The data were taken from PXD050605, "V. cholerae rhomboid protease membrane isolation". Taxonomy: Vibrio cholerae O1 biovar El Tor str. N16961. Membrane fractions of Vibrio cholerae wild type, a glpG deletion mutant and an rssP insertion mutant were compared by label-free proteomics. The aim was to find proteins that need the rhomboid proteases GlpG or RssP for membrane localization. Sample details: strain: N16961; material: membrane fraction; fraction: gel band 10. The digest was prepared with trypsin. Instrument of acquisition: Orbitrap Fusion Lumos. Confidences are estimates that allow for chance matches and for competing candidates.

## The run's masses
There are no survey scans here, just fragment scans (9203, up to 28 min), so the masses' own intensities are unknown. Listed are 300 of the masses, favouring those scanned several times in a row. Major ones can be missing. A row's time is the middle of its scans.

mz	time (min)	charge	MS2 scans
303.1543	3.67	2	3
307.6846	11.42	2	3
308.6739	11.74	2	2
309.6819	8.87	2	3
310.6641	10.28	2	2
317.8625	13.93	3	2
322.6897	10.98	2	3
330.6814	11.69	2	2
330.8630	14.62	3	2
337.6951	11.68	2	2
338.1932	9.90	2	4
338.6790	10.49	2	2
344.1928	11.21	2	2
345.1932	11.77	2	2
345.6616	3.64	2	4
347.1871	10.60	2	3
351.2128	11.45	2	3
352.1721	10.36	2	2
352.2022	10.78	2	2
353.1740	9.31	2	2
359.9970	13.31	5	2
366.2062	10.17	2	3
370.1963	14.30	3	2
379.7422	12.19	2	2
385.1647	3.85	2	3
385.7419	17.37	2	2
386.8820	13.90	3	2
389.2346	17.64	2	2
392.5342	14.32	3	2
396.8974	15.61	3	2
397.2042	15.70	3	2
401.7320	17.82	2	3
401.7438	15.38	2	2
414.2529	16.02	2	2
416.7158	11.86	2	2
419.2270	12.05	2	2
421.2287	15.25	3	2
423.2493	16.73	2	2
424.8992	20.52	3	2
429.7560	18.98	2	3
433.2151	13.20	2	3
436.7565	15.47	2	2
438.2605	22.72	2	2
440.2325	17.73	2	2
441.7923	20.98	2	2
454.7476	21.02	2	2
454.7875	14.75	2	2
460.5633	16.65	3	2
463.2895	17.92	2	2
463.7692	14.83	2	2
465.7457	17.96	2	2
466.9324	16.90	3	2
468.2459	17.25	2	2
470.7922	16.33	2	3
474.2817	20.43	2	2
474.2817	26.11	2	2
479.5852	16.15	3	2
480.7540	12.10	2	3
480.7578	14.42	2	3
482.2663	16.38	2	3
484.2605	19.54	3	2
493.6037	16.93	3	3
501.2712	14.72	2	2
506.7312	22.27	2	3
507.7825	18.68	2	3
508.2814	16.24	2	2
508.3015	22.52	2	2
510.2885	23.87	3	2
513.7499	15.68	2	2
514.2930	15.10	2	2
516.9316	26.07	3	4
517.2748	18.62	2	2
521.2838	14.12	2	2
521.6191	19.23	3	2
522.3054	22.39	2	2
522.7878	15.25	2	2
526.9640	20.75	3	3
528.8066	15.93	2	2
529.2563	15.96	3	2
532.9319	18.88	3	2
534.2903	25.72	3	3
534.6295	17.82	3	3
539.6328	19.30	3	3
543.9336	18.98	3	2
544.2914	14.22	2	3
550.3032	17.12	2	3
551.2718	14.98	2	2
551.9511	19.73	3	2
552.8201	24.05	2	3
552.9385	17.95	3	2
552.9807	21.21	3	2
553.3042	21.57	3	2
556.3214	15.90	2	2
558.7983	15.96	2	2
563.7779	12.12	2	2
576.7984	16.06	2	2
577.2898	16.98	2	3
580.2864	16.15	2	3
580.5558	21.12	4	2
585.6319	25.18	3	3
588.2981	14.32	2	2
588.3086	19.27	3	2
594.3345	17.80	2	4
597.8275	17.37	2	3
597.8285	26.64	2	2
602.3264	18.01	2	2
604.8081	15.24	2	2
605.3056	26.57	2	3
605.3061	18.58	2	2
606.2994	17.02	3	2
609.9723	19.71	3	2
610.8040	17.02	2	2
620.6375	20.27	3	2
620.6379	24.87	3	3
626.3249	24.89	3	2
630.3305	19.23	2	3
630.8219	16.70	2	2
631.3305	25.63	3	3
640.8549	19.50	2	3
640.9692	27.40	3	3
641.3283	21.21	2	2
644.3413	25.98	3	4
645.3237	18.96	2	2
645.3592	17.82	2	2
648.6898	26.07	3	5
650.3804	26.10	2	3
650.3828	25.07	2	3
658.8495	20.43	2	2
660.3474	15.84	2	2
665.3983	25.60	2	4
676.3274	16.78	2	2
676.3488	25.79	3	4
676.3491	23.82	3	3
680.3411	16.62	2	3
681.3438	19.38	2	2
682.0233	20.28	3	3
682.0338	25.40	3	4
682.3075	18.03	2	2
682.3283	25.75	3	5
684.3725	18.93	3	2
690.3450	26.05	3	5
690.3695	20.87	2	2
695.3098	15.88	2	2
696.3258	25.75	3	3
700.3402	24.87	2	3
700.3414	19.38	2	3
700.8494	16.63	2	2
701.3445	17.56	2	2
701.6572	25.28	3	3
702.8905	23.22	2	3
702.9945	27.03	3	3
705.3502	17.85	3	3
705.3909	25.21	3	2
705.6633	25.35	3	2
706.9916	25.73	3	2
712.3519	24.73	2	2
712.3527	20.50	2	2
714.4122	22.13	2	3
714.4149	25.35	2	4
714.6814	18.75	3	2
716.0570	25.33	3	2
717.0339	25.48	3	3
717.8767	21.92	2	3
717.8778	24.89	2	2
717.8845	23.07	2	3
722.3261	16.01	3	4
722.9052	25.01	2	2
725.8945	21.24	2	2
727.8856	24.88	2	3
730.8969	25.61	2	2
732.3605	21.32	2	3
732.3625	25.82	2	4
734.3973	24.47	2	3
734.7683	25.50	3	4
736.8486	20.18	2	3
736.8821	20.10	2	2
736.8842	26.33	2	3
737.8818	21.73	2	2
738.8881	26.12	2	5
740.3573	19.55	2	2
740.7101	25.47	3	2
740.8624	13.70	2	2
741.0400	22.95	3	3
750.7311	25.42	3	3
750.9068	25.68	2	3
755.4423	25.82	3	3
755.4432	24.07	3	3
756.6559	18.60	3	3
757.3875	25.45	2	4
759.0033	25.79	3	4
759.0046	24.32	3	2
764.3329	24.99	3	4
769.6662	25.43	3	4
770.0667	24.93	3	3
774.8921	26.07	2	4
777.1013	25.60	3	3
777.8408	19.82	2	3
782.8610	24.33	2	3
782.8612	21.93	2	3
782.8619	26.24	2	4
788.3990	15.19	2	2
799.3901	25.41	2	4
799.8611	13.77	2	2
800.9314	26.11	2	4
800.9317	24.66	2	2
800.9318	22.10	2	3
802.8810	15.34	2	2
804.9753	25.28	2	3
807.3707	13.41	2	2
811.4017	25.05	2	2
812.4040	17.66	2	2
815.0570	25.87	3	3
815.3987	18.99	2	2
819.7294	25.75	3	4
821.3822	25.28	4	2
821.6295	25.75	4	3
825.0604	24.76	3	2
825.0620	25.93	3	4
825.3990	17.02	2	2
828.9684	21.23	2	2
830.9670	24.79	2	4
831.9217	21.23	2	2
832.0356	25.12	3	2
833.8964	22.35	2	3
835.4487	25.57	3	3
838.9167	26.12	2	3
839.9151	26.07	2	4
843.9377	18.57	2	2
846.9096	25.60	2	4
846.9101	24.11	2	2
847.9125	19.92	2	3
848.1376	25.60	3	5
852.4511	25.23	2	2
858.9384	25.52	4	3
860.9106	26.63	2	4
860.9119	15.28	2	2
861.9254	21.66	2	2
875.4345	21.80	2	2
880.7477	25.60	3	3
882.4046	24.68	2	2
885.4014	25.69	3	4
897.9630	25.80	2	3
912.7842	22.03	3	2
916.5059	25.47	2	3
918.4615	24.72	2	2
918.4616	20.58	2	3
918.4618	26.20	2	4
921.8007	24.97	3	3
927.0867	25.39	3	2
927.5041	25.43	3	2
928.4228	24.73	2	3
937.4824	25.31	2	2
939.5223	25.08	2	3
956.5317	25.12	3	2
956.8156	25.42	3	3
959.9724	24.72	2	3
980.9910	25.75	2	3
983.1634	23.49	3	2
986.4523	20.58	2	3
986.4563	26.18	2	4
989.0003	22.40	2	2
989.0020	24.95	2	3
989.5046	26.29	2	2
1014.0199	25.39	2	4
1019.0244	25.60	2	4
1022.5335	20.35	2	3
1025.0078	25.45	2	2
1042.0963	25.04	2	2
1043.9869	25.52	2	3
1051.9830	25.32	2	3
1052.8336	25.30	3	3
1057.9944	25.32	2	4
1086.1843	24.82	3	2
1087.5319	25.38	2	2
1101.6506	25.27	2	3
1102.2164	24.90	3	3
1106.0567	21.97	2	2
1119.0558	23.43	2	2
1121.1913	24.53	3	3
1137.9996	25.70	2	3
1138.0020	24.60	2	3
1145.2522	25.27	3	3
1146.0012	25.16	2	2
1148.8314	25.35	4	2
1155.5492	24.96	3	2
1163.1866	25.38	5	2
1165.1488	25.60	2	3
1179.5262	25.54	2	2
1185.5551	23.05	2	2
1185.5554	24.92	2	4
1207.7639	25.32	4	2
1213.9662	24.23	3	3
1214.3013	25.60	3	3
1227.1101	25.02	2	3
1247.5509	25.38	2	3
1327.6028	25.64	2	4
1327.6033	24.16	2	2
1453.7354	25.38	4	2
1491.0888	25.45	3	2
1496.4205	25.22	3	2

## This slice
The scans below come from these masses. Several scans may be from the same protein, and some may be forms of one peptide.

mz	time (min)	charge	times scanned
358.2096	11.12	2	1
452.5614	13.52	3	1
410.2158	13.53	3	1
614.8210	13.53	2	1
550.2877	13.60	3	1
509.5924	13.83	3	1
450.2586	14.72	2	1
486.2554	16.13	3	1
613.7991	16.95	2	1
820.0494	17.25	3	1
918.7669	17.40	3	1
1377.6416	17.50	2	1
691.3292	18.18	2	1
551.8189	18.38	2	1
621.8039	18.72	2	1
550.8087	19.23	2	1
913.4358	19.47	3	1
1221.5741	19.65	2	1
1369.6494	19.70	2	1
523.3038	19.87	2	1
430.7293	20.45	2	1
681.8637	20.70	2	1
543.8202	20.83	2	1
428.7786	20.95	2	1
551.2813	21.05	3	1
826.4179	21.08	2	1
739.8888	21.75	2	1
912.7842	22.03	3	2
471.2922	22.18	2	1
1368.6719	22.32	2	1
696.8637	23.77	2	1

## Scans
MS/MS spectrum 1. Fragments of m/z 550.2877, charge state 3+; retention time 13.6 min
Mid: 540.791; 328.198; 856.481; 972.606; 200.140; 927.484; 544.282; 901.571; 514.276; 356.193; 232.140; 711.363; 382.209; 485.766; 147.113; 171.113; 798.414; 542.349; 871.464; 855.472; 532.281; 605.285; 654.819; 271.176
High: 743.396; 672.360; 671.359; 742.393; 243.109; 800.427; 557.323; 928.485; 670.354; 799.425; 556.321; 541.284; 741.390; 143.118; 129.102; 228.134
Matched peaks: y10++ at 605.285 | y11++ +V at 654.819 | y12++ +I at 711.363 | b2 +QV at 228.134 | a2 at 200.140 | precursor-H2O+++ at 544.282
Call: QVIVTSHHEDLTNR - low
Probable second peptide in the scan: AGNLAGLESHK (2+, m/z 548.79): y1 at 147.113 | b3 at 243.109 | b4 at 356.193 | y6 at 670.354 | y7 at 741.390

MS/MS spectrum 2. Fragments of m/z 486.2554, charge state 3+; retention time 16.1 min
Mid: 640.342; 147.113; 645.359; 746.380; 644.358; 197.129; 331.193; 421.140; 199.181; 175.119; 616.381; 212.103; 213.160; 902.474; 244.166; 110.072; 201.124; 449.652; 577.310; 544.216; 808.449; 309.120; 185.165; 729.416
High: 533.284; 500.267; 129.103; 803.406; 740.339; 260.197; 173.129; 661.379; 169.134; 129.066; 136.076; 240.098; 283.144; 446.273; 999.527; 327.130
Matched peaks: y1 +K at 147.113 | y2 +L at 260.197 | y5 +HQD at 640.342 | y6 +Y at 803.406 | y7 +V at 902.474 | y8 +P at 999.527 | y8++ at 500.267 | y1-H2O at 129.103 | b2-H2O at 240.098 | b3-H2O at 327.130 | internal-YHQD at 544.216 | internal-PVYHQD at 740.339 | H immonium at 110.072 | Y immonium at 136.076
Call: EQSLPVYHQDLK - high

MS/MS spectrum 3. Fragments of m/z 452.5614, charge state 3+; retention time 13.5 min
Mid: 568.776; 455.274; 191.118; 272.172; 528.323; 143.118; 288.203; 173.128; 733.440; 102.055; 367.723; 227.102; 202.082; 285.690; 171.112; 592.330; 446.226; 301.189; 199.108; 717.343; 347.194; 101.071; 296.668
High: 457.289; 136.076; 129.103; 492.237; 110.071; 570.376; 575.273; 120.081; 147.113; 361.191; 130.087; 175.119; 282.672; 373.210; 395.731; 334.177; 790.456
Matched peaks: y1 +K at 147.113 | y3 +PE at 373.210 | b4 at 455.274 | b5 +H at 592.330 | b5++ at 296.668 | b6++ +E at 361.191 | b8++ +FD at 492.237 | y1-H2O at 129.103 | y1-NH3 at 130.087 | Q immonium at 101.071 | E immonium at 102.055 | H immonium at 110.071 | F immonium at 120.081
Call: IRGQHEFDPEK - very high

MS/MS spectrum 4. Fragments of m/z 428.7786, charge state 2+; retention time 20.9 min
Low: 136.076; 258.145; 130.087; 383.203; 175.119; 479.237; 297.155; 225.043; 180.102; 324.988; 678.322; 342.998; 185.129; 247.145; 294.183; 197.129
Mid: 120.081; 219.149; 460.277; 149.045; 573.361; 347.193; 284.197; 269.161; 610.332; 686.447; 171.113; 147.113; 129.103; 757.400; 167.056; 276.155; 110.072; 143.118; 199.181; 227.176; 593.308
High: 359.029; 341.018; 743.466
Matched peaks: y1 +K at 147.113 | y2 +E at 276.155 | y3 +A at 347.193 | y4 +L at 460.277 | y5 +L at 573.361 | y6 +L at 686.447 | y7 +G at 743.466 | b2 +LG at 171.113 | b3 +L at 284.197 | y1-H2O at 129.103 | y1-NH3 at 130.087 | y2-H2O at 258.145 | a2 at 143.118
Call: LGLLLAEK - very high

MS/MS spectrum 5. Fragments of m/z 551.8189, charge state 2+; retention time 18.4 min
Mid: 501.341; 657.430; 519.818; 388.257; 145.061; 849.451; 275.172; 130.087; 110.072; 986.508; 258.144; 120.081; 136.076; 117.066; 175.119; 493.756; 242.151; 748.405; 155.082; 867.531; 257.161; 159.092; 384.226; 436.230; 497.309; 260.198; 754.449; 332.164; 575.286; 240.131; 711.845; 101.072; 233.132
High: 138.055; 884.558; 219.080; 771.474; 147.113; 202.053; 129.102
Matched peaks: y1 +K at 147.113 | y2 +Q at 275.172 | y3 +L at 388.257 | y4 +L at 501.341 | y6 +GV at 657.430 | y7 +N at 771.474 | y8 +L at 884.558 | b2 +AM(+15.99) at 219.080 | b3 +L at 332.164 | y1-H2O at 129.102 | y1-NH3 at 130.087 | y2-H2O at 257.161 | y2-NH3 at 258.144 | y7-NH3 at 754.449 | y8-NH3 at 867.531 | b2-CH4SO at 155.082 | precursor-CH4SO++ at 519.818 | internal-LQ at 242.151 | internal-LNGV at 384.226 | Q immonium at 101.072
Call: AM(+15.99)LNGVLLQK - very high

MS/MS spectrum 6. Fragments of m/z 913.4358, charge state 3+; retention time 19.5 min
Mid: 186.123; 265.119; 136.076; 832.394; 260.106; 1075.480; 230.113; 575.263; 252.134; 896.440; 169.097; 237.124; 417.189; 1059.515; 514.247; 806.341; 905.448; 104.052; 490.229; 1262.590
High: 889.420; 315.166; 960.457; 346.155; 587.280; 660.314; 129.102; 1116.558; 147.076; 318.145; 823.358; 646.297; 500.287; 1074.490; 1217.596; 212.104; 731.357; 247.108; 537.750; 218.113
Matched peaks: y1 +Q at 147.076 | y2 +A at 218.113 | y3 +P at 315.166 | y5 +GK at 500.287 | y6 +C(+57.02) at 660.314 | y7 +A at 731.357 | y8 +T at 832.394 | y9 +G at 889.420 | y10 +A at 960.457 | y13 +TGV at 1217.596 | b2 +YT at 265.119 | b8 at 823.358 | b2-H2O at 247.108 | b3-H2O at 318.145 | b5-H2O at 490.229 | b11-H2O at 1074.490 | a2 at 237.124 | internal-PA at 169.097 | internal-GK at 186.123 | internal-NP at 212.104 | internal-QT at 230.113 | internal-MQ at 260.106 | internal-C(+57.02)GK at 346.155 | internal-AC(+57.02)GK at 417.189 | M immonium at 104.052 | Y immonium at 136.076
Call: YTAATSNNPATVAMQTGVAGTAC(+57.02)GKPAQ - very high

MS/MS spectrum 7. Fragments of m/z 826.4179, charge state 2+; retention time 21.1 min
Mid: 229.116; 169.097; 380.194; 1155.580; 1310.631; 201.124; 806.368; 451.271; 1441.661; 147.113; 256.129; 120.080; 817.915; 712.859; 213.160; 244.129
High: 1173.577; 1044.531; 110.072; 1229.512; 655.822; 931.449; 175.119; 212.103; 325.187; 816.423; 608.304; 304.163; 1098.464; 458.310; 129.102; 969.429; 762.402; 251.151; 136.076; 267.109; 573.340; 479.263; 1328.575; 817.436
Matched peaks: y1 +R at 175.119 | y4 +VLA at 458.310 | y5 +D at 573.340 | y7 +QD at 816.423 | y8 +D at 931.449 | y9 +I at 1044.531 | y10 +E at 1173.577 | y11 +H at 1310.631 | y11++ at 655.822 | b2 +ID at 229.116 | b4 +IH at 479.263 | b5 +E at 608.304 | a2 at 201.124 | internal-VL at 213.160 | internal-IH at 251.151 | internal-HE at 267.109 | internal-IHE at 380.194 | H immonium at 110.072
Call: IDIHEIDQDDVLAR - very high

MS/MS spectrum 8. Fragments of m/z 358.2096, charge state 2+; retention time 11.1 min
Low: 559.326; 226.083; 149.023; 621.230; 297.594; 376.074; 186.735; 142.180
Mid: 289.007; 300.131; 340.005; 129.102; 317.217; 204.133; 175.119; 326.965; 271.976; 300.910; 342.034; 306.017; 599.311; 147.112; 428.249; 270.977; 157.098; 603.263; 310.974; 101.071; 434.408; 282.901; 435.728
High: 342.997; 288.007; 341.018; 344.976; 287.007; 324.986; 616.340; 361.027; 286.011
Matched peaks: y1 +K at 147.112 | y2 +G at 204.133 | y3 +L at 317.217 | y5 +NQ at 559.326 | y6 +G at 616.340 | b2 +VG at 157.098 | y4-NH3 at 428.249 | y6-NH3 at 599.311 | a2 at 129.102 | Q immonium at 101.071
Call: VGNQLGK - high

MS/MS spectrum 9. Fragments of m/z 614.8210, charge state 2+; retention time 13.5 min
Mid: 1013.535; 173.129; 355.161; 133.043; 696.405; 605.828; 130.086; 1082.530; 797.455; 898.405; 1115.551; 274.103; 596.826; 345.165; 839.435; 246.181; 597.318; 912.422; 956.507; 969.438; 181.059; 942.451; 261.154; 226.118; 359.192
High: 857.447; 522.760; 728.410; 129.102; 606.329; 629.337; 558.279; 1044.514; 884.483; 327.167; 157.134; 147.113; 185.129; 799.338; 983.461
Matched peaks: y1 +K at 147.113 | y2 +V at 246.181 | y6 at 696.405 | y7 +T at 797.455 | y8 +S at 884.483 | y9 +C(+57.02) at 1044.514 | y9++ at 522.760 | y10 +A at 1115.551 | y10++ at 558.279 | b2 +LA at 185.129 | b7 at 799.338 | b8 +L at 912.422 | b9 +A at 983.461 | b10 +V at 1082.530 | y1-H2O at 129.102 | y1-NH3 at 130.086 | a2 at 157.134 | C(cam) immonium at 133.043
Call: LAC(+57.02)STHELAVK - very high

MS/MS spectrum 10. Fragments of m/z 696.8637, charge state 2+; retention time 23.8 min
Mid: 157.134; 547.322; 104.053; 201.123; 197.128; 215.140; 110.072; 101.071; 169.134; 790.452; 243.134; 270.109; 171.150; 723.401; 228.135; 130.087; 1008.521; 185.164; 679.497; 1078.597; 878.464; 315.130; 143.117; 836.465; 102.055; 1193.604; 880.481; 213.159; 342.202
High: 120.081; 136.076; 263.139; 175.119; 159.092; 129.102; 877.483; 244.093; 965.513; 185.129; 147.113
Matched peaks: y1 +K at 147.113 | y7 at 836.465 | y8 +E at 965.513 | y9 +L at 1078.597 | b3 +GDA at 244.093 | b4 +A at 315.130 | y1-H2O at 129.102 | y1-NH3 at 130.087 | y2-NH3 at 201.123 | Q immonium at 101.071 | E immonium at 102.055 | M immonium at 104.053 | F immonium at 120.081
Call: GDAALEIFQVMAK - high

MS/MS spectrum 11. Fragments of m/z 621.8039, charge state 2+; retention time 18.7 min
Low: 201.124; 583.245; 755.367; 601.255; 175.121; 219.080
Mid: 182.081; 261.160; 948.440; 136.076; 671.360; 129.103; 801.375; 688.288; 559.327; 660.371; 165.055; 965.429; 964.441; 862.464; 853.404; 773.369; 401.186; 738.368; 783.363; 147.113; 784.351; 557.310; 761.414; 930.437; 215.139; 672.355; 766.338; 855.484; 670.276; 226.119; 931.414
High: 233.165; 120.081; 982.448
Matched peaks: y1 +Y at 182.081 | y7 at 853.404 | y8 +E at 982.448 | b2 +FI at 261.160 | b8 at 948.440 | y8-H2O at 964.441 | y8-NH3 at 965.429 | b5-H2O at 601.255 | b8-H2O at 930.437 | b8-NH3 at 931.414 | a2 at 233.165 | internal-SL at 201.124 | F immonium at 120.081 | Y immonium at 136.076
Call: FIEDNKNSLY - very high

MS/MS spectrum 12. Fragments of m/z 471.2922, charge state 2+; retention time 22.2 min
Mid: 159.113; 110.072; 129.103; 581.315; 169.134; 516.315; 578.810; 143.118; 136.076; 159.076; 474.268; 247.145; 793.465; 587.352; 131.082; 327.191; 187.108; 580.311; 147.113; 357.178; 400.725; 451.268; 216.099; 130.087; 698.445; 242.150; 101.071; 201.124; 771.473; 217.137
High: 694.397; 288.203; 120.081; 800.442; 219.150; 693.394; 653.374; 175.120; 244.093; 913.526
Matched peaks: y1 +R at 175.120 | y4 +GLE at 474.268 | y5 +L at 587.352 | y7 +AL at 771.473 | b3 +GLA at 242.150 | a2 at 143.118
Call: GLALLGLER - high

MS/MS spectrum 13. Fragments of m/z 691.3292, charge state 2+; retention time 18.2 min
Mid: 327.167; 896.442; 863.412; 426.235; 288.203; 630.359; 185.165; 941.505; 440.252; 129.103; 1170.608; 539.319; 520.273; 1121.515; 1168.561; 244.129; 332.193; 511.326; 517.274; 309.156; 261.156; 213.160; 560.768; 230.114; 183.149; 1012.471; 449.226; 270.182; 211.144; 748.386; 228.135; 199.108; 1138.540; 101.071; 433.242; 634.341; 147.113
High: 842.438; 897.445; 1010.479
Matched peaks: y1 +K at 147.113 | y3 +GQ at 332.193 | y4 +T at 433.242 | y5 +S at 520.273 | y7 +DL at 748.386 | y8 +D at 863.412 | y9 +F at 1010.479 | y10 +Q at 1138.540 | b3 +SGV at 244.129 | y1-H2O at 129.103 | y10-NH3 at 1121.515 | y10-H2O++ at 560.768 | Q immonium at 101.071
Call: SGVQFDDLSTGQK - high
Probable second peptide in the scan: LPTQVPDIGQANK (2+, m/z 690.88): b2 at 211.144 | y2 at 261.156 | b4 at 440.252 | y5 at 517.274 | b5 at 539.319 | y6 at 630.359 | y8 at 842.438 | y9 at 941.505 | y11 at 1170.608

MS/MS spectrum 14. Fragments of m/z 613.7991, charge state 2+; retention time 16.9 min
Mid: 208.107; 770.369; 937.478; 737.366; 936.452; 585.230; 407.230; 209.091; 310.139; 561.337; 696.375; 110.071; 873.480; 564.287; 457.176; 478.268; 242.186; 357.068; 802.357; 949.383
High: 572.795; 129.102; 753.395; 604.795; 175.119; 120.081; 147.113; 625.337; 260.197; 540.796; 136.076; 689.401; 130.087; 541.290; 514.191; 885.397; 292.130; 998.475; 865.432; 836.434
Matched peaks: y1 +K at 147.113 | y2 +I at 260.197 | y3 +M(+15.99) at 407.230 | y4 +A at 478.268 | y5 +F at 625.337 | y6 +A at 696.375 | y7 +G at 753.395 | y1-H2O at 129.102 | y1-NH3 at 130.087 | y2-H2O at 242.186 | y5-CH4SO at 561.337 | y7-CH4SO at 689.401 | y8-CH4SO at 836.434 | y9-CH4SO at 937.478 | b2-H2O at 208.107 | b2-NH3 at 209.091 | b3-NH3 at 310.139 | b4-NH3 at 457.176 | b5-NH3 at 514.191 | b6-NH3 at 585.230 | b8-H2O at 802.357 | b9-H2O at 949.383 | precursor-H2O++ at 604.795 | F immonium at 120.081
Call: QPTM(+15.99)GAFAM(+15.99)IK - very high

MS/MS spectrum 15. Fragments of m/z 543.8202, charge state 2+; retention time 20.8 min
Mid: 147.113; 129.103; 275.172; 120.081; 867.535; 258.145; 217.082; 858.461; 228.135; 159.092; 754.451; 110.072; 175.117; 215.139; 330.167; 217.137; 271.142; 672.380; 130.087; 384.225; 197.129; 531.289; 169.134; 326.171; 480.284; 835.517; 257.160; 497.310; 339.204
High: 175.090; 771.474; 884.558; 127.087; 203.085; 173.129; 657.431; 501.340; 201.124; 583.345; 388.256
Relative to scan 5, the neutral mass is about 16.00 Da lighter. Recurring here: scan 5's y1, y2, y3, y4, y6, y7 and y8. Moved by the same mass: scan 5's b2 to 203.085.
Matched peaks: y1 +K at 147.113 | y2 +Q at 275.172 | y3 +L at 388.256 | y4 +L at 501.340 | y6 +GV at 657.431 | y7 +N at 771.474 | y8 +L at 884.558 | b2 +AM at 203.085 | y1-H2O at 129.103 | y1-NH3 at 130.087 | y2-H2O at 257.160 | y2-NH3 at 258.145 | y7-NH3 at 754.451 | y8-NH3 at 867.535 | a2 at 175.090 | internal-LN at 228.135 | internal-NGV at 271.142 | internal-LNGV at 384.225
Call: AMLNGVLLQK - very high

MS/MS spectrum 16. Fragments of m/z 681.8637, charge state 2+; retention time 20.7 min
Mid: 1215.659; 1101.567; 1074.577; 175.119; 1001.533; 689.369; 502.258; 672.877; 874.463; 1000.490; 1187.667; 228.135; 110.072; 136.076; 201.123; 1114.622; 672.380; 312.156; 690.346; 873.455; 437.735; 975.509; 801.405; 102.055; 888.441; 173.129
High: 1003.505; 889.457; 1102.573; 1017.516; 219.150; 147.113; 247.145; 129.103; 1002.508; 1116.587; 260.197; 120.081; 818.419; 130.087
Matched peaks: y1 +R at 175.119 | y6 at 818.419 | y7 +A at 889.457 | y8 +Q at 1017.516 | y9 +V at 1116.587 | b2 +VF at 247.145 | y8-NH3 at 1000.490 | a2 at 219.150 | E immonium at 102.055 | F immonium at 120.081
Call: VFVQAEQC(+57.02)LIR - very high

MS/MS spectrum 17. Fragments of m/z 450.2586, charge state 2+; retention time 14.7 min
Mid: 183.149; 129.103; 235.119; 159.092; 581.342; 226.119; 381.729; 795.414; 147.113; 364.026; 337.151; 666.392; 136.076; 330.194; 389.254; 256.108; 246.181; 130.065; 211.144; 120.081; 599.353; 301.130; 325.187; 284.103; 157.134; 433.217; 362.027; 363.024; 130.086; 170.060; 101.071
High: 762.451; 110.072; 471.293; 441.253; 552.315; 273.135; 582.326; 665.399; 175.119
Matched peaks: y1 +R at 175.119 | y3 +TI at 389.254 | y4 +Y at 552.315 | y5 +I at 665.399 | y6 +P at 762.451 | y6++ at 381.729 | b2 +HP at 235.119 | b3-H2O at 330.194 | precursor-H2O++ at 441.253 | internal-PI-CO at 183.149 | internal-PI at 211.144 | H immonium at 110.072 | Y immonium at 136.076
Call: HPIYTIR - very high

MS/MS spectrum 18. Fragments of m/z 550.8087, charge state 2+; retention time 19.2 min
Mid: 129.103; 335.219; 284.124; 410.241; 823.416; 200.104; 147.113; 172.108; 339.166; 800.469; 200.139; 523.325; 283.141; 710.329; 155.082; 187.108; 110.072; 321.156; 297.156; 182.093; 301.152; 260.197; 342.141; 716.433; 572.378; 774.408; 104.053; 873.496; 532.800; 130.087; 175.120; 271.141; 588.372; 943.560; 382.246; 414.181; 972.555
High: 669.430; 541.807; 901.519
Matched peaks: y1 +K at 147.113 | y2 +I at 260.197 | y6 at 572.378 | y7 +P at 669.430 | y7++ at 335.219 | y8 +M at 800.469 | y9 +T at 901.519 | y10 +A at 972.555 | b2 +QA at 200.104 | b3 +T at 301.152 | y1-H2O at 129.103 | y1-NH3 at 130.087 | b2-H2O at 182.093 | b3-H2O at 283.141 | b3-NH3 at 284.124 | b4-H2O at 414.181 | b8-H2O at 710.329 | b9-H2O at 823.416 | a2 at 172.108 | precursor-H2O++ at 541.807 | internal-PG at 155.082 | internal-PGAA at 297.156 | internal-PGAAL at 410.241 | internal-PGAALI at 523.325 | M immonium at 104.053
Call: QATMPGAALIK - very high

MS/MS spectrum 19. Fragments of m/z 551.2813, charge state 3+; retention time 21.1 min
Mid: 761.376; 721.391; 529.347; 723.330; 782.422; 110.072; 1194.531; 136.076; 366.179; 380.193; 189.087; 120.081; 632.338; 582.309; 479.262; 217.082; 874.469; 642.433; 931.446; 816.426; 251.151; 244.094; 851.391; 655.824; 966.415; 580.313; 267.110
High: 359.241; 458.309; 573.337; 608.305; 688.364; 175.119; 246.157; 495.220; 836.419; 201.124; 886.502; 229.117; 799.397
Same neutral mass as scan 7, at another charge and at about the same time. Recurring here: that scan's b4, b5, y1, y4, y5, y7, y8 and y11++.
Matched peaks: y1 +R at 175.119 | y2 +A at 246.157 | y3 +L at 359.241 | y4 +V at 458.309 | y5 +D at 573.337 | y6 +D at 688.364 | y7 +Q at 816.426 | y8 +D at 931.446 | y11++ +HEI at 655.824 | b2 +ID at 229.117 | b4 +IH at 479.262 | b5 +E at 608.305 | b6 +I at 721.391 | b7 +D at 836.419 | b10 +QDD at 1194.531 | y7-NH3 at 799.397 | a2 at 201.124 | a5 at 580.313 | internal-DQ at 244.094 | internal-IH at 251.151 | internal-HE at 267.110 | internal-DIH at 366.179 | internal-IHE at 380.193 | internal-DIHE at 495.220 | H immonium at 110.072
Call: IDIHEIDQDDVLAR - very high

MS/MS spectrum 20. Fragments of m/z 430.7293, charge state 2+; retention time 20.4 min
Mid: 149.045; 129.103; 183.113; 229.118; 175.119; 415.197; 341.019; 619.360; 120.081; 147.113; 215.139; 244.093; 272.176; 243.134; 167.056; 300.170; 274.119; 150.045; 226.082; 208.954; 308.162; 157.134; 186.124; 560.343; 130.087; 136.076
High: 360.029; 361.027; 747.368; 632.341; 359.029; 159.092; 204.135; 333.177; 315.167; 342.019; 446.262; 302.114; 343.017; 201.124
Matched peaks: y1 +K at 147.113 | y2 +G at 204.135 | y3 +E at 333.177 | y4 +L at 446.262 | y5 +W at 632.341 | y6 +D at 747.368 | b2 +ID at 229.118 | b3 +W at 415.197 | y1-H2O at 129.103 | y1-NH3 at 130.087 | y2-H2O at 186.124 | y3-H2O at 315.167 | y5-NH3++ at 308.162 | a2 at 201.124 | internal-LE-CO at 215.139 | internal-LE at 243.134 | internal-WL-CO at 272.176 | internal-DW-CO at 274.119 | internal-WL at 300.170 | internal-DW at 302.114 | W immonium at 159.092
Call: IDWLEGK - very high

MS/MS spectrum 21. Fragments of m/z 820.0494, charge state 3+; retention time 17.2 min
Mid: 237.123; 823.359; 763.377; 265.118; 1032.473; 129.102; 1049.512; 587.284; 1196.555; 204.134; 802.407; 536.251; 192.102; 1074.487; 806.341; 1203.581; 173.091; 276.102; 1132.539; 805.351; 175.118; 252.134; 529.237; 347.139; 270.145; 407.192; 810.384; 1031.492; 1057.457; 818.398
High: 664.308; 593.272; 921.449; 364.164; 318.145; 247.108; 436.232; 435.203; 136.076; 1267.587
Matched peaks: y2 +GK at 204.134 | y3 +C(+57.02) at 364.164 | y4 +A at 435.203 | y5 +T at 536.251 | y6 +G at 593.272 | y7 +A at 664.308 | y8 +V at 763.377 | y10 +TG at 921.449 | y11 +Q at 1049.512 | y12 +M(+15.99) at 1196.555 | y13 +A at 1267.587 | y17++ at 818.398 | b2 +YT at 265.118 | b4 +AA at 407.192 | b8 at 823.359 | y1-H2O at 129.102 | y3-NH3 at 347.139 | y11-H2O at 1031.492 | y11-NH3 at 1032.473 | y12-CH4SO at 1132.539 | y13-CH4SO at 1203.581 | b2-H2O at 247.108 | b3-H2O at 318.145 | b8-H2O at 805.351 | b8-NH3 at 806.341 | b11-H2O at 1074.487 | a2 at 237.123 | internal-TA at 173.091 | internal-PAT-H2O at 252.134 | internal-PAT at 270.145 | internal-M(+15.99)Q at 276.102 | internal-PATVAM(+15.99) at 587.284 | Y immonium at 136.076
Call: YTAATSNNPATVAM(+15.99)QTGVAGTAC(+57.02)GK - very high

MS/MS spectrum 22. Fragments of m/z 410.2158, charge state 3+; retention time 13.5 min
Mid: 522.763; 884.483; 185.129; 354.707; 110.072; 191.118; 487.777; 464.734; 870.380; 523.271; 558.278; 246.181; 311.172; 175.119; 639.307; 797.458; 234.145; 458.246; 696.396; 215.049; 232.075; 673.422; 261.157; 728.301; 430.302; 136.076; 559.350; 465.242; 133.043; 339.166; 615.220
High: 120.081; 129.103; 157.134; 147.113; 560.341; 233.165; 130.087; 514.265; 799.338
The same neutral mass as scan 9, at another charge and at about the same time. Shared peaks include scan 9's b7, y1, y2, y6, y7, y8, y9++ and y10++.
Matched peaks: y1 +K at 147.113 | y2 +V at 246.181 | y4 +LA at 430.302 | y5 +E at 559.350 | y6 +H at 696.396 | y7 +T at 797.458 | y8 +S at 884.483 | y9++ +C(+57.02) at 522.763 | y10++ +A at 558.278 | b2 +LA at 185.129 | b7 at 799.338 | y1-H2O at 129.103 | y1-NH3 at 130.087 | a2 at 157.134 | H immonium at 110.072 | C(cam) immonium at 133.043
Call: LAC(+57.02)STHELAVK - very high

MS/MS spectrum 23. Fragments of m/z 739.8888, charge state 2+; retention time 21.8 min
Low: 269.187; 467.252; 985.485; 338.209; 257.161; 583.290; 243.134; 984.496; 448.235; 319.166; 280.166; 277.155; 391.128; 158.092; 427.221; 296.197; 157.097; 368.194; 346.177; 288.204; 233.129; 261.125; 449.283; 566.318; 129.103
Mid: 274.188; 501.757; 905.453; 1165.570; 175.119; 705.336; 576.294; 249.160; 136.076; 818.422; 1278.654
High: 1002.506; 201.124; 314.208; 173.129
Matched peaks: y1 +R at 175.119 | y2 +I at 288.204 | y3 +C(+57.02) at 448.235 | y4 +Q at 576.294 | y5 +E at 705.336 | y6 +I at 818.422 | y7 +S at 905.453 | y8 +P at 1002.506 | y8++ at 501.757 | y9 +Y at 1165.570 | y9++ at 583.290 | y10 +L at 1278.654 | b2 +SI at 201.124 | b3 +L at 314.208 | y1-NH3 at 158.092 | y8-H2O at 984.496 | y8-NH3 at 985.485 | b3-H2O at 296.197 | a2 at 173.129 | internal-YP-CO at 233.129 | internal-IE at 243.134 | internal-LY-CO at 249.160 | internal-YP at 261.125 | internal-LY at 277.155 | internal-PSIE at 427.221 | Y immonium at 136.076
Call: SILYPSIEQC(+57.02)IR - very high

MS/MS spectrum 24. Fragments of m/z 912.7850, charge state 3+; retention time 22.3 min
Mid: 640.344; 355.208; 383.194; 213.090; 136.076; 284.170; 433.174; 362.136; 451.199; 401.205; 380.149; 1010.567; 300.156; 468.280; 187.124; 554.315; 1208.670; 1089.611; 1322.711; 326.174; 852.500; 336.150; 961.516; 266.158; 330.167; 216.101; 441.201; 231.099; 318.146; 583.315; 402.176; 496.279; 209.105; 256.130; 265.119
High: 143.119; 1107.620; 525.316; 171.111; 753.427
Matched peaks: y2 +HK at 284.170 | y3 +A at 355.208 | y5 +GI at 525.316 | y6 +D at 640.344 | y7 +I at 753.427 | y8 +V at 852.500 | y10 +GT at 1010.567 | y11 +P at 1107.620 | y11++ at 554.315 | y12 +T at 1208.670 | y13 +N at 1322.711 | b2 +GI at 171.111 | b3 +E at 300.156 | b4 +T at 401.205 | y11-H2O at 1089.611 | b4-H2O at 383.194 | b5-H2O at 496.279 | a2 at 143.119 | internal-AH at 209.105 | internal-ET-H2O at 213.090 | internal-NT at 216.101 | internal-ET at 231.099 | internal-TPG at 256.130 | internal-YT at 265.119 | internal-TLD at 330.167 | internal-DYT-H2O at 362.136 | internal-DYT at 380.149 | internal-PGTVI at 468.280 | internal-PGTVID at 583.315 | Y immonium at 136.076
Call: GIETLDYTAYTDANTPGTVIDGIAHK - very high

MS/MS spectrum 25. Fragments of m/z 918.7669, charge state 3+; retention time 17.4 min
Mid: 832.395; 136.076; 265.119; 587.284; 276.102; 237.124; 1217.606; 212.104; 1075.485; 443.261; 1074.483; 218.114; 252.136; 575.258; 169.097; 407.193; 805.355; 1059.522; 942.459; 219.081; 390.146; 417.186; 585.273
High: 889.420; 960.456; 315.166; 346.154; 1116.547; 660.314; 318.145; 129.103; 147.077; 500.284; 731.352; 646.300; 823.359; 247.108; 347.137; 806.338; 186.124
Relative to scan 6, the neutral mass is about 15.99 Da heavier. Recurring here: that scan's y3, y5, y6, y7, y8, y9, y10 and y13.
Matched peaks: y1 +Q at 147.077 | y2 +A at 218.114 | y3 +P at 315.166 | y4 +K at 443.261 | y5 +G at 500.284 | y6 +C(+57.02) at 660.314 | y7 +A at 731.352 | y8 +T at 832.395 | y9 +G at 889.420 | y10 +A at 960.456 | y11 +V at 1059.522 | y12 +G at 1116.547 | y13 +T at 1217.606 | b2 +YT at 265.119 | b4 +AA at 407.193 | b8 at 823.359 | b2-H2O at 247.108 | b3-H2O at 318.145 | b8-H2O at 805.355 | b8-NH3 at 806.338 | b11-H2O at 1074.483 | a2 at 237.124 | internal-PA at 169.097 | internal-GK at 186.124 | internal-NP at 212.104 | internal-AM(+15.99) at 219.081 | internal-M(+15.99)Q at 276.102 | internal-C(+57.02)GK at 346.154 | internal-AM(+15.99)Q at 347.137 | internal-GTAC(+57.02) at 390.146 | internal-PATVAM(+15.99) at 587.284 | Y immonium at 136.076 | b11-H2O iso1 at 1075.485
Call: YTAATSNNPATVAM(+15.99)QTGVAGTAC(+57.02)GKPAQ - very high

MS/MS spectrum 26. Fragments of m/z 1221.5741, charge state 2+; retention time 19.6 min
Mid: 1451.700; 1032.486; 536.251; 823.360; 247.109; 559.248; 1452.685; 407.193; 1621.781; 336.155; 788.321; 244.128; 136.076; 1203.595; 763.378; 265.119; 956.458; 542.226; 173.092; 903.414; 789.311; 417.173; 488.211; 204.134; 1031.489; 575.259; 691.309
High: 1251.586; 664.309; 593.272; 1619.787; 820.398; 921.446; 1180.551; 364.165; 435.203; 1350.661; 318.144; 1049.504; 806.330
Relative to scan 21, the neutral mass is about 15.99 Da lighter. Shared peaks include scan 21's y3, y4, y5, y6, y7, y8, y10 and y11. Moved by the same mass: scan 21's y12 to 1180.551, y13 to 1251.586.
Matched peaks: y2 +GK at 204.134 | y3 +C(+57.02) at 364.165 | y4 +A at 435.203 | y5 +T at 536.251 | y6 +G at 593.272 | y7 +A at 664.309 | y8 +V at 763.378 | y9 +G at 820.398 | y10 +T at 921.446 | y11 +Q at 1049.504 | y12 +M at 1180.551 | y13 +A at 1251.586 | y14 +V at 1350.661 | y15 +T at 1451.700 | y17 +PA at 1619.787 | b2 +YT at 265.119 | b3 +A at 336.155 | b4 +A at 407.193 | b8 at 823.360 | y6-H2O at 575.259 | y11-H2O at 1031.489 | y11-NH3 at 1032.486 | b2-H2O at 247.109 | b3-H2O at 318.144 | b7-H2O at 691.309 | b8-NH3 at 806.330 | internal-TA at 173.092 | internal-TAA at 244.128 | internal-TSNN at 417.173 | Y immonium at 136.076
Call: YTAATSNNPATVAMQTGVAGTAC(+57.02)GK - very high

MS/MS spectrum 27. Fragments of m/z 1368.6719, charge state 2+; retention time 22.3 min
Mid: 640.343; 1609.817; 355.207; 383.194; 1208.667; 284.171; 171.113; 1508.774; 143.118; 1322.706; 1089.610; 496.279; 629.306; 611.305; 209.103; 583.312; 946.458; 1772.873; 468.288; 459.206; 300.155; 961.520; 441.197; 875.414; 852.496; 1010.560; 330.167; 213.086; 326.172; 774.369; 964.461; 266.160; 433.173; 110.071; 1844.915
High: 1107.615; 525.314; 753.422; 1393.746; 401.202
The same neutral mass as scan 24, at another charge and at about the same time. The peaks in common include scan 24's y5, y6, y7, y8, y10, y11, y12 and y13.
Matched peaks: y2 +HK at 284.171 | y3 +A at 355.207 | y4 +I at 468.288 | y5 +G at 525.314 | y6 +D at 640.343 | y7 +I at 753.422 | y8 +V at 852.496 | y10 +GT at 1010.560 | y11 +P at 1107.615 | y12 +T at 1208.667 | y13 +N at 1322.706 | y14 +A at 1393.746 | y15 +D at 1508.774 | y16 +T at 1609.817 | y17 +Y at 1772.873 | b2 +GI at 171.113 | b3 +E at 300.155 | b4 +T at 401.202 | b6 +LD at 629.306 | b9 +YTA at 964.461 | y2-H2O at 266.160 | y11-H2O at 1089.610 | b4-H2O at 383.194 | b5-H2O at 496.279 | b6-H2O at 611.305 | b7-H2O at 774.369 | b8-H2O at 875.414 | b9-H2O at 946.458 | a2 at 143.118 | internal-AH at 209.103 | internal-TLD at 330.167 | internal-ETLD at 459.206 | internal-PGTVID at 583.312 | H immonium at 110.071
Call: GIETLDYTAYTDANTPGTVIDGIAHK - very high

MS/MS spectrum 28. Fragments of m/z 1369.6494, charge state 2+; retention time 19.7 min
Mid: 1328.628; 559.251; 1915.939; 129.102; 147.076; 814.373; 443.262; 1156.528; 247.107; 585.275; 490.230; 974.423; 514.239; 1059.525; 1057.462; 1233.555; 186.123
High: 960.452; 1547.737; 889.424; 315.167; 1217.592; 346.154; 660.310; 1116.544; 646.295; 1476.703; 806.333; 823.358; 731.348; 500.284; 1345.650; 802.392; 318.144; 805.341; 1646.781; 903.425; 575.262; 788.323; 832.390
The same neutral mass as scan 6, in a different charge state and at about the same time. Shared peaks include that scan's y3, y5, y6, y7, y8, y9, y10 and y13.
Matched peaks: y1 +Q at 147.076 | y3 +PA at 315.167 | y4 +K at 443.262 | y5 +G at 500.284 | y6 +C(+57.02) at 660.310 | y7 +A at 731.348 | y8 +T at 832.390 | y9 +G at 889.424 | y10 +A at 960.452 | y11 +V at 1059.525 | y12 +G at 1116.544 | y13 +T at 1217.592 | y14 +Q at 1345.650 | y15 +M at 1476.703 | y16 +A at 1547.737 | y17 +V at 1646.781 | y20 +PAT at 1915.939 | b8 at 823.358 | y8-H2O at 814.373 | y14-NH3 at 1328.628 | b2-H2O at 247.107 | b3-H2O at 318.144 | b5-H2O at 490.230 | b8-H2O at 805.341 | b8-NH3 at 806.333 | b10-NH3 at 974.423 | internal-GK at 186.123 | internal-C(+57.02)GK at 346.154
Call: YTAATSNNPATVAMQTGVAGTAC(+57.02)GKPAQ - very high

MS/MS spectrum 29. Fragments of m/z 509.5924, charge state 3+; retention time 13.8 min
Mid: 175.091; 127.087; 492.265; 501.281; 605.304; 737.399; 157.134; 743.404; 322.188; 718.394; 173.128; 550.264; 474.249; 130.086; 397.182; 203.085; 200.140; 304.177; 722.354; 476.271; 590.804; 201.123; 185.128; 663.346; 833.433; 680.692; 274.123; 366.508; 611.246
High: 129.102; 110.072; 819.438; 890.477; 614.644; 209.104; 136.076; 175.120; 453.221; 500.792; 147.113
Matched peaks: y1 +K at 147.113 | y6 at 737.399 | b2 +AM at 203.085 | b3 +A at 274.123 | y1-H2O at 129.102 | y1-NH3 at 130.086 | y7-H2O at 833.433 | a2 at 175.091 | H immonium at 110.072
Call: AMAITTSNPQEVHK - high

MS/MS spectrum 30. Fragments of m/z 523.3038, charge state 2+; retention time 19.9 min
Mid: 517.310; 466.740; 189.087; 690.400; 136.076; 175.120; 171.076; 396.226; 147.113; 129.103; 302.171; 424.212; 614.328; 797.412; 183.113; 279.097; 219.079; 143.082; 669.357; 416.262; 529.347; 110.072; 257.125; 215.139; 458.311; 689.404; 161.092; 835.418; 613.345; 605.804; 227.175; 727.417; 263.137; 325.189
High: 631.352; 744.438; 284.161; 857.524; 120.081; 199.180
Matched peaks: y1 +R at 175.120 | y4 +LAG at 416.262 | y5 +T at 517.310 | y6 +N at 631.352 | y7 +I at 744.438 | y8 +I at 857.524 | b2 +ST at 189.087 | b3 +I at 302.171 | y6-H2O at 613.345 | y6-NH3 at 614.328 | y7-NH3 at 727.417 | b2-H2O at 171.076 | b3-H2O at 284.161 | a2 at 161.092 | internal-II-CO at 199.180 | internal-TI at 215.139 | internal-II at 227.175
Call: STIINTLAGR - very high

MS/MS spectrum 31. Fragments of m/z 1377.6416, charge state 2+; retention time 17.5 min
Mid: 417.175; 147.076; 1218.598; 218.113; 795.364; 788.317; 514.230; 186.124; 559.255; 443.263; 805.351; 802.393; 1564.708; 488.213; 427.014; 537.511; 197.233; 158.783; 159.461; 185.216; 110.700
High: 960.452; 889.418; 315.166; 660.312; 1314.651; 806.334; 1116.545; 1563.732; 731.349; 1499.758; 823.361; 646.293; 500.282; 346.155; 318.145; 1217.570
Same neutral mass as scan 25, in a different charge state and at about the same time. The peaks in common include scan 25's y3, y4, y5, y6, y7, y9, y10 and y12.
Matched peaks: y1 +Q at 147.076 | y2 +A at 218.113 | y3 +P at 315.166 | y4 +K at 443.263 | y5 +G at 500.282 | y6 +C(+57.02) at 660.312 | y7 +A at 731.349 | y9 +GT at 889.418 | y10 +A at 960.452 | y12 +GV at 1116.545 | y16 at 1563.732 | b8 at 823.361 | b3-H2O at 318.145 | b8-H2O at 805.351 | b8-NH3 at 806.334 | a8 at 795.364 | internal-GK at 186.124 | internal-C(+57.02)GK at 346.155 | internal-TSNN at 417.175
Call: YTAATSNNPATVAM(+15.99)QTGVAGTAC(+57.02)GKPAQ - high

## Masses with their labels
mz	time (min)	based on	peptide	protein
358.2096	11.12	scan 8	VGNQLGK	N-acetylglucosamine repressor (Q9KTB0)
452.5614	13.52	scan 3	IRGQHEFDPEK	ATP-dependent transcriptional regulator (Q9KNB4)
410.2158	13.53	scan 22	LAC(+57.02)STHELAVK	ATP-dependent transcriptional regulator (Q9KNB4)
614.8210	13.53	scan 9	LAC(+57.02)STHELAVK	ATP-dependent transcriptional regulator (Q9KNB4)
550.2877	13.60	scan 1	QVIVTSHHEDLTNR (uncertain)	Endonuclease GajA/Old nuclease/RecF-like AAA domain-containing protein (Q9KLL5), if the peptide is right
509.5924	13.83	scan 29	AMAITTSNPQEVHK	Ribosome biogenesis GTPase A (Q9KM60)
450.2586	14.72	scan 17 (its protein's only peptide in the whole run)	HPIYTIR	Uncharacterized protein (Q9KMN8) (rests on one peptide)
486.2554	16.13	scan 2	EQSLPVYHQDLK	Transcriptional regulator, ROK family (Q9KQJ1)
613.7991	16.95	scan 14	QPTM(+15.99)GAFAM(+15.99)IK	N-acetylglucosamine repressor (Q9KTB0)
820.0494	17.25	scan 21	YTAATSNNPATVAM(+15.99)QTGVAGTAC(+57.02)GK	MSHA pilin protein MshA (H9L4Q5)
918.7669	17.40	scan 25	YTAATSNNPATVAM(+15.99)QTGVAGTAC(+57.02)GKPAQ	MSHA pilin protein MshA (H9L4Q5)
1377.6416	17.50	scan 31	YTAATSNNPATVAM(+15.99)QTGVAGTAC(+57.02)GKPAQ	MSHA pilin protein MshA (H9L4Q5)
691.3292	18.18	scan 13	SGVQFDDLSTGQK	Endonuclease GajA/Old nuclease/RecF-like AAA domain-containing protein (Q9KLL5)
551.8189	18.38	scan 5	AM(+15.99)LNGVLLQK	N-acetylglucosamine repressor (Q9KTB0)
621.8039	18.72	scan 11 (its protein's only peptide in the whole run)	FIEDNKNSLY	Cytochrome d ubiquinol oxidase, subunit II (Q9KR04) (rests on one peptide)
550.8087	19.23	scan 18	QATMPGAALIK	Transcriptional regulator, ROK family (Q9KQJ1)
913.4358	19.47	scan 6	YTAATSNNPATVAMQTGVAGTAC(+57.02)GKPAQ	MSHA pilin protein MshA (H9L4Q5)
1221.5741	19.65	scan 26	YTAATSNNPATVAMQTGVAGTAC(+57.02)GK	MSHA pilin protein MshA (H9L4Q5)
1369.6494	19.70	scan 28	YTAATSNNPATVAMQTGVAGTAC(+57.02)GKPAQ	MSHA pilin protein MshA (H9L4Q5)
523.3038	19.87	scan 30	STIINTLAGR	Ribosome biogenesis GTPase A (Q9KM60)
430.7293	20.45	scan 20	IDWLEGK	ATP-dependent transcriptional regulator (Q9KNB4)
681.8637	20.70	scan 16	VFVQAEQC(+57.02)LIR	ATP-dependent transcriptional regulator (Q9KNB4)
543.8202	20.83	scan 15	AMLNGVLLQK	N-acetylglucosamine repressor (Q9KTB0)
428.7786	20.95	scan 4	LGLLLAEK	ATP-dependent transcriptional regulator (Q9KNB4)
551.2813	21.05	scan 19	IDIHEIDQDDVLAR	Transcriptional regulator, ROK family (Q9KQJ1)
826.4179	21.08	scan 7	IDIHEIDQDDVLAR	Transcriptional regulator, ROK family (Q9KQJ1)
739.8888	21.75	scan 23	SILYPSIEQC(+57.02)IR	Transcriptional regulator, ROK family (Q9KQJ1)
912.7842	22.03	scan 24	GIETLDYTAYTDANTPGTVIDGIAHK	MSHA pilin protein MshA (H9L4Q5)
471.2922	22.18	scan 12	GLALLGLER	ATP-dependent transcriptional regulator (Q9KNB4)
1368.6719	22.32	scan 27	GIETLDYTAYTDANTPGTVIDGIAHK	MSHA pilin protein MshA (H9L4Q5)
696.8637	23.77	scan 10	GDAALEIFQVMAK	ATP-dependent transcriptional regulator (Q9KNB4)

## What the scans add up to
- Scans 2, 7, 18, 19 and 23: 4 peptides of Transcriptional regulator, ROK family (VC_2007, Q9KQJ1). These scans cover residues 113-126, 348-371 and 380-390 of its 405 residues.
- Scans 3, 4, 9, 10, 12, 16, 20 and 22: 7 peptides of ATP-dependent transcriptional regulator (VC_A0051, Q9KNB4). These scans cover residues 38-48, 157-167, 174-180, 226-234, 363-373 and 438-458 of its 507 residues.
- Scans 5, 8, 14 and 15: 3 peptides of N-acetylglucosamine repressor (VC_0993, Q9KTB0). These scans cover residues 316-322, 379-389 and 391-400 of its 404 residues.
- Scans 6, 21, 24, 25, 26, 27, 28 and 31: 3 peptides of MSHA pilin protein MshA (VC_0409, H9L4Q5). These scans cover residues 67-92 and 151-178 of its 178 residues.
- Scans 29 and 30: 2 peptides of Ribosome biogenesis GTPase A (VC_A0528, Q9KM60). These scans cover residues 86-99 and 131-140 of its 314 residues.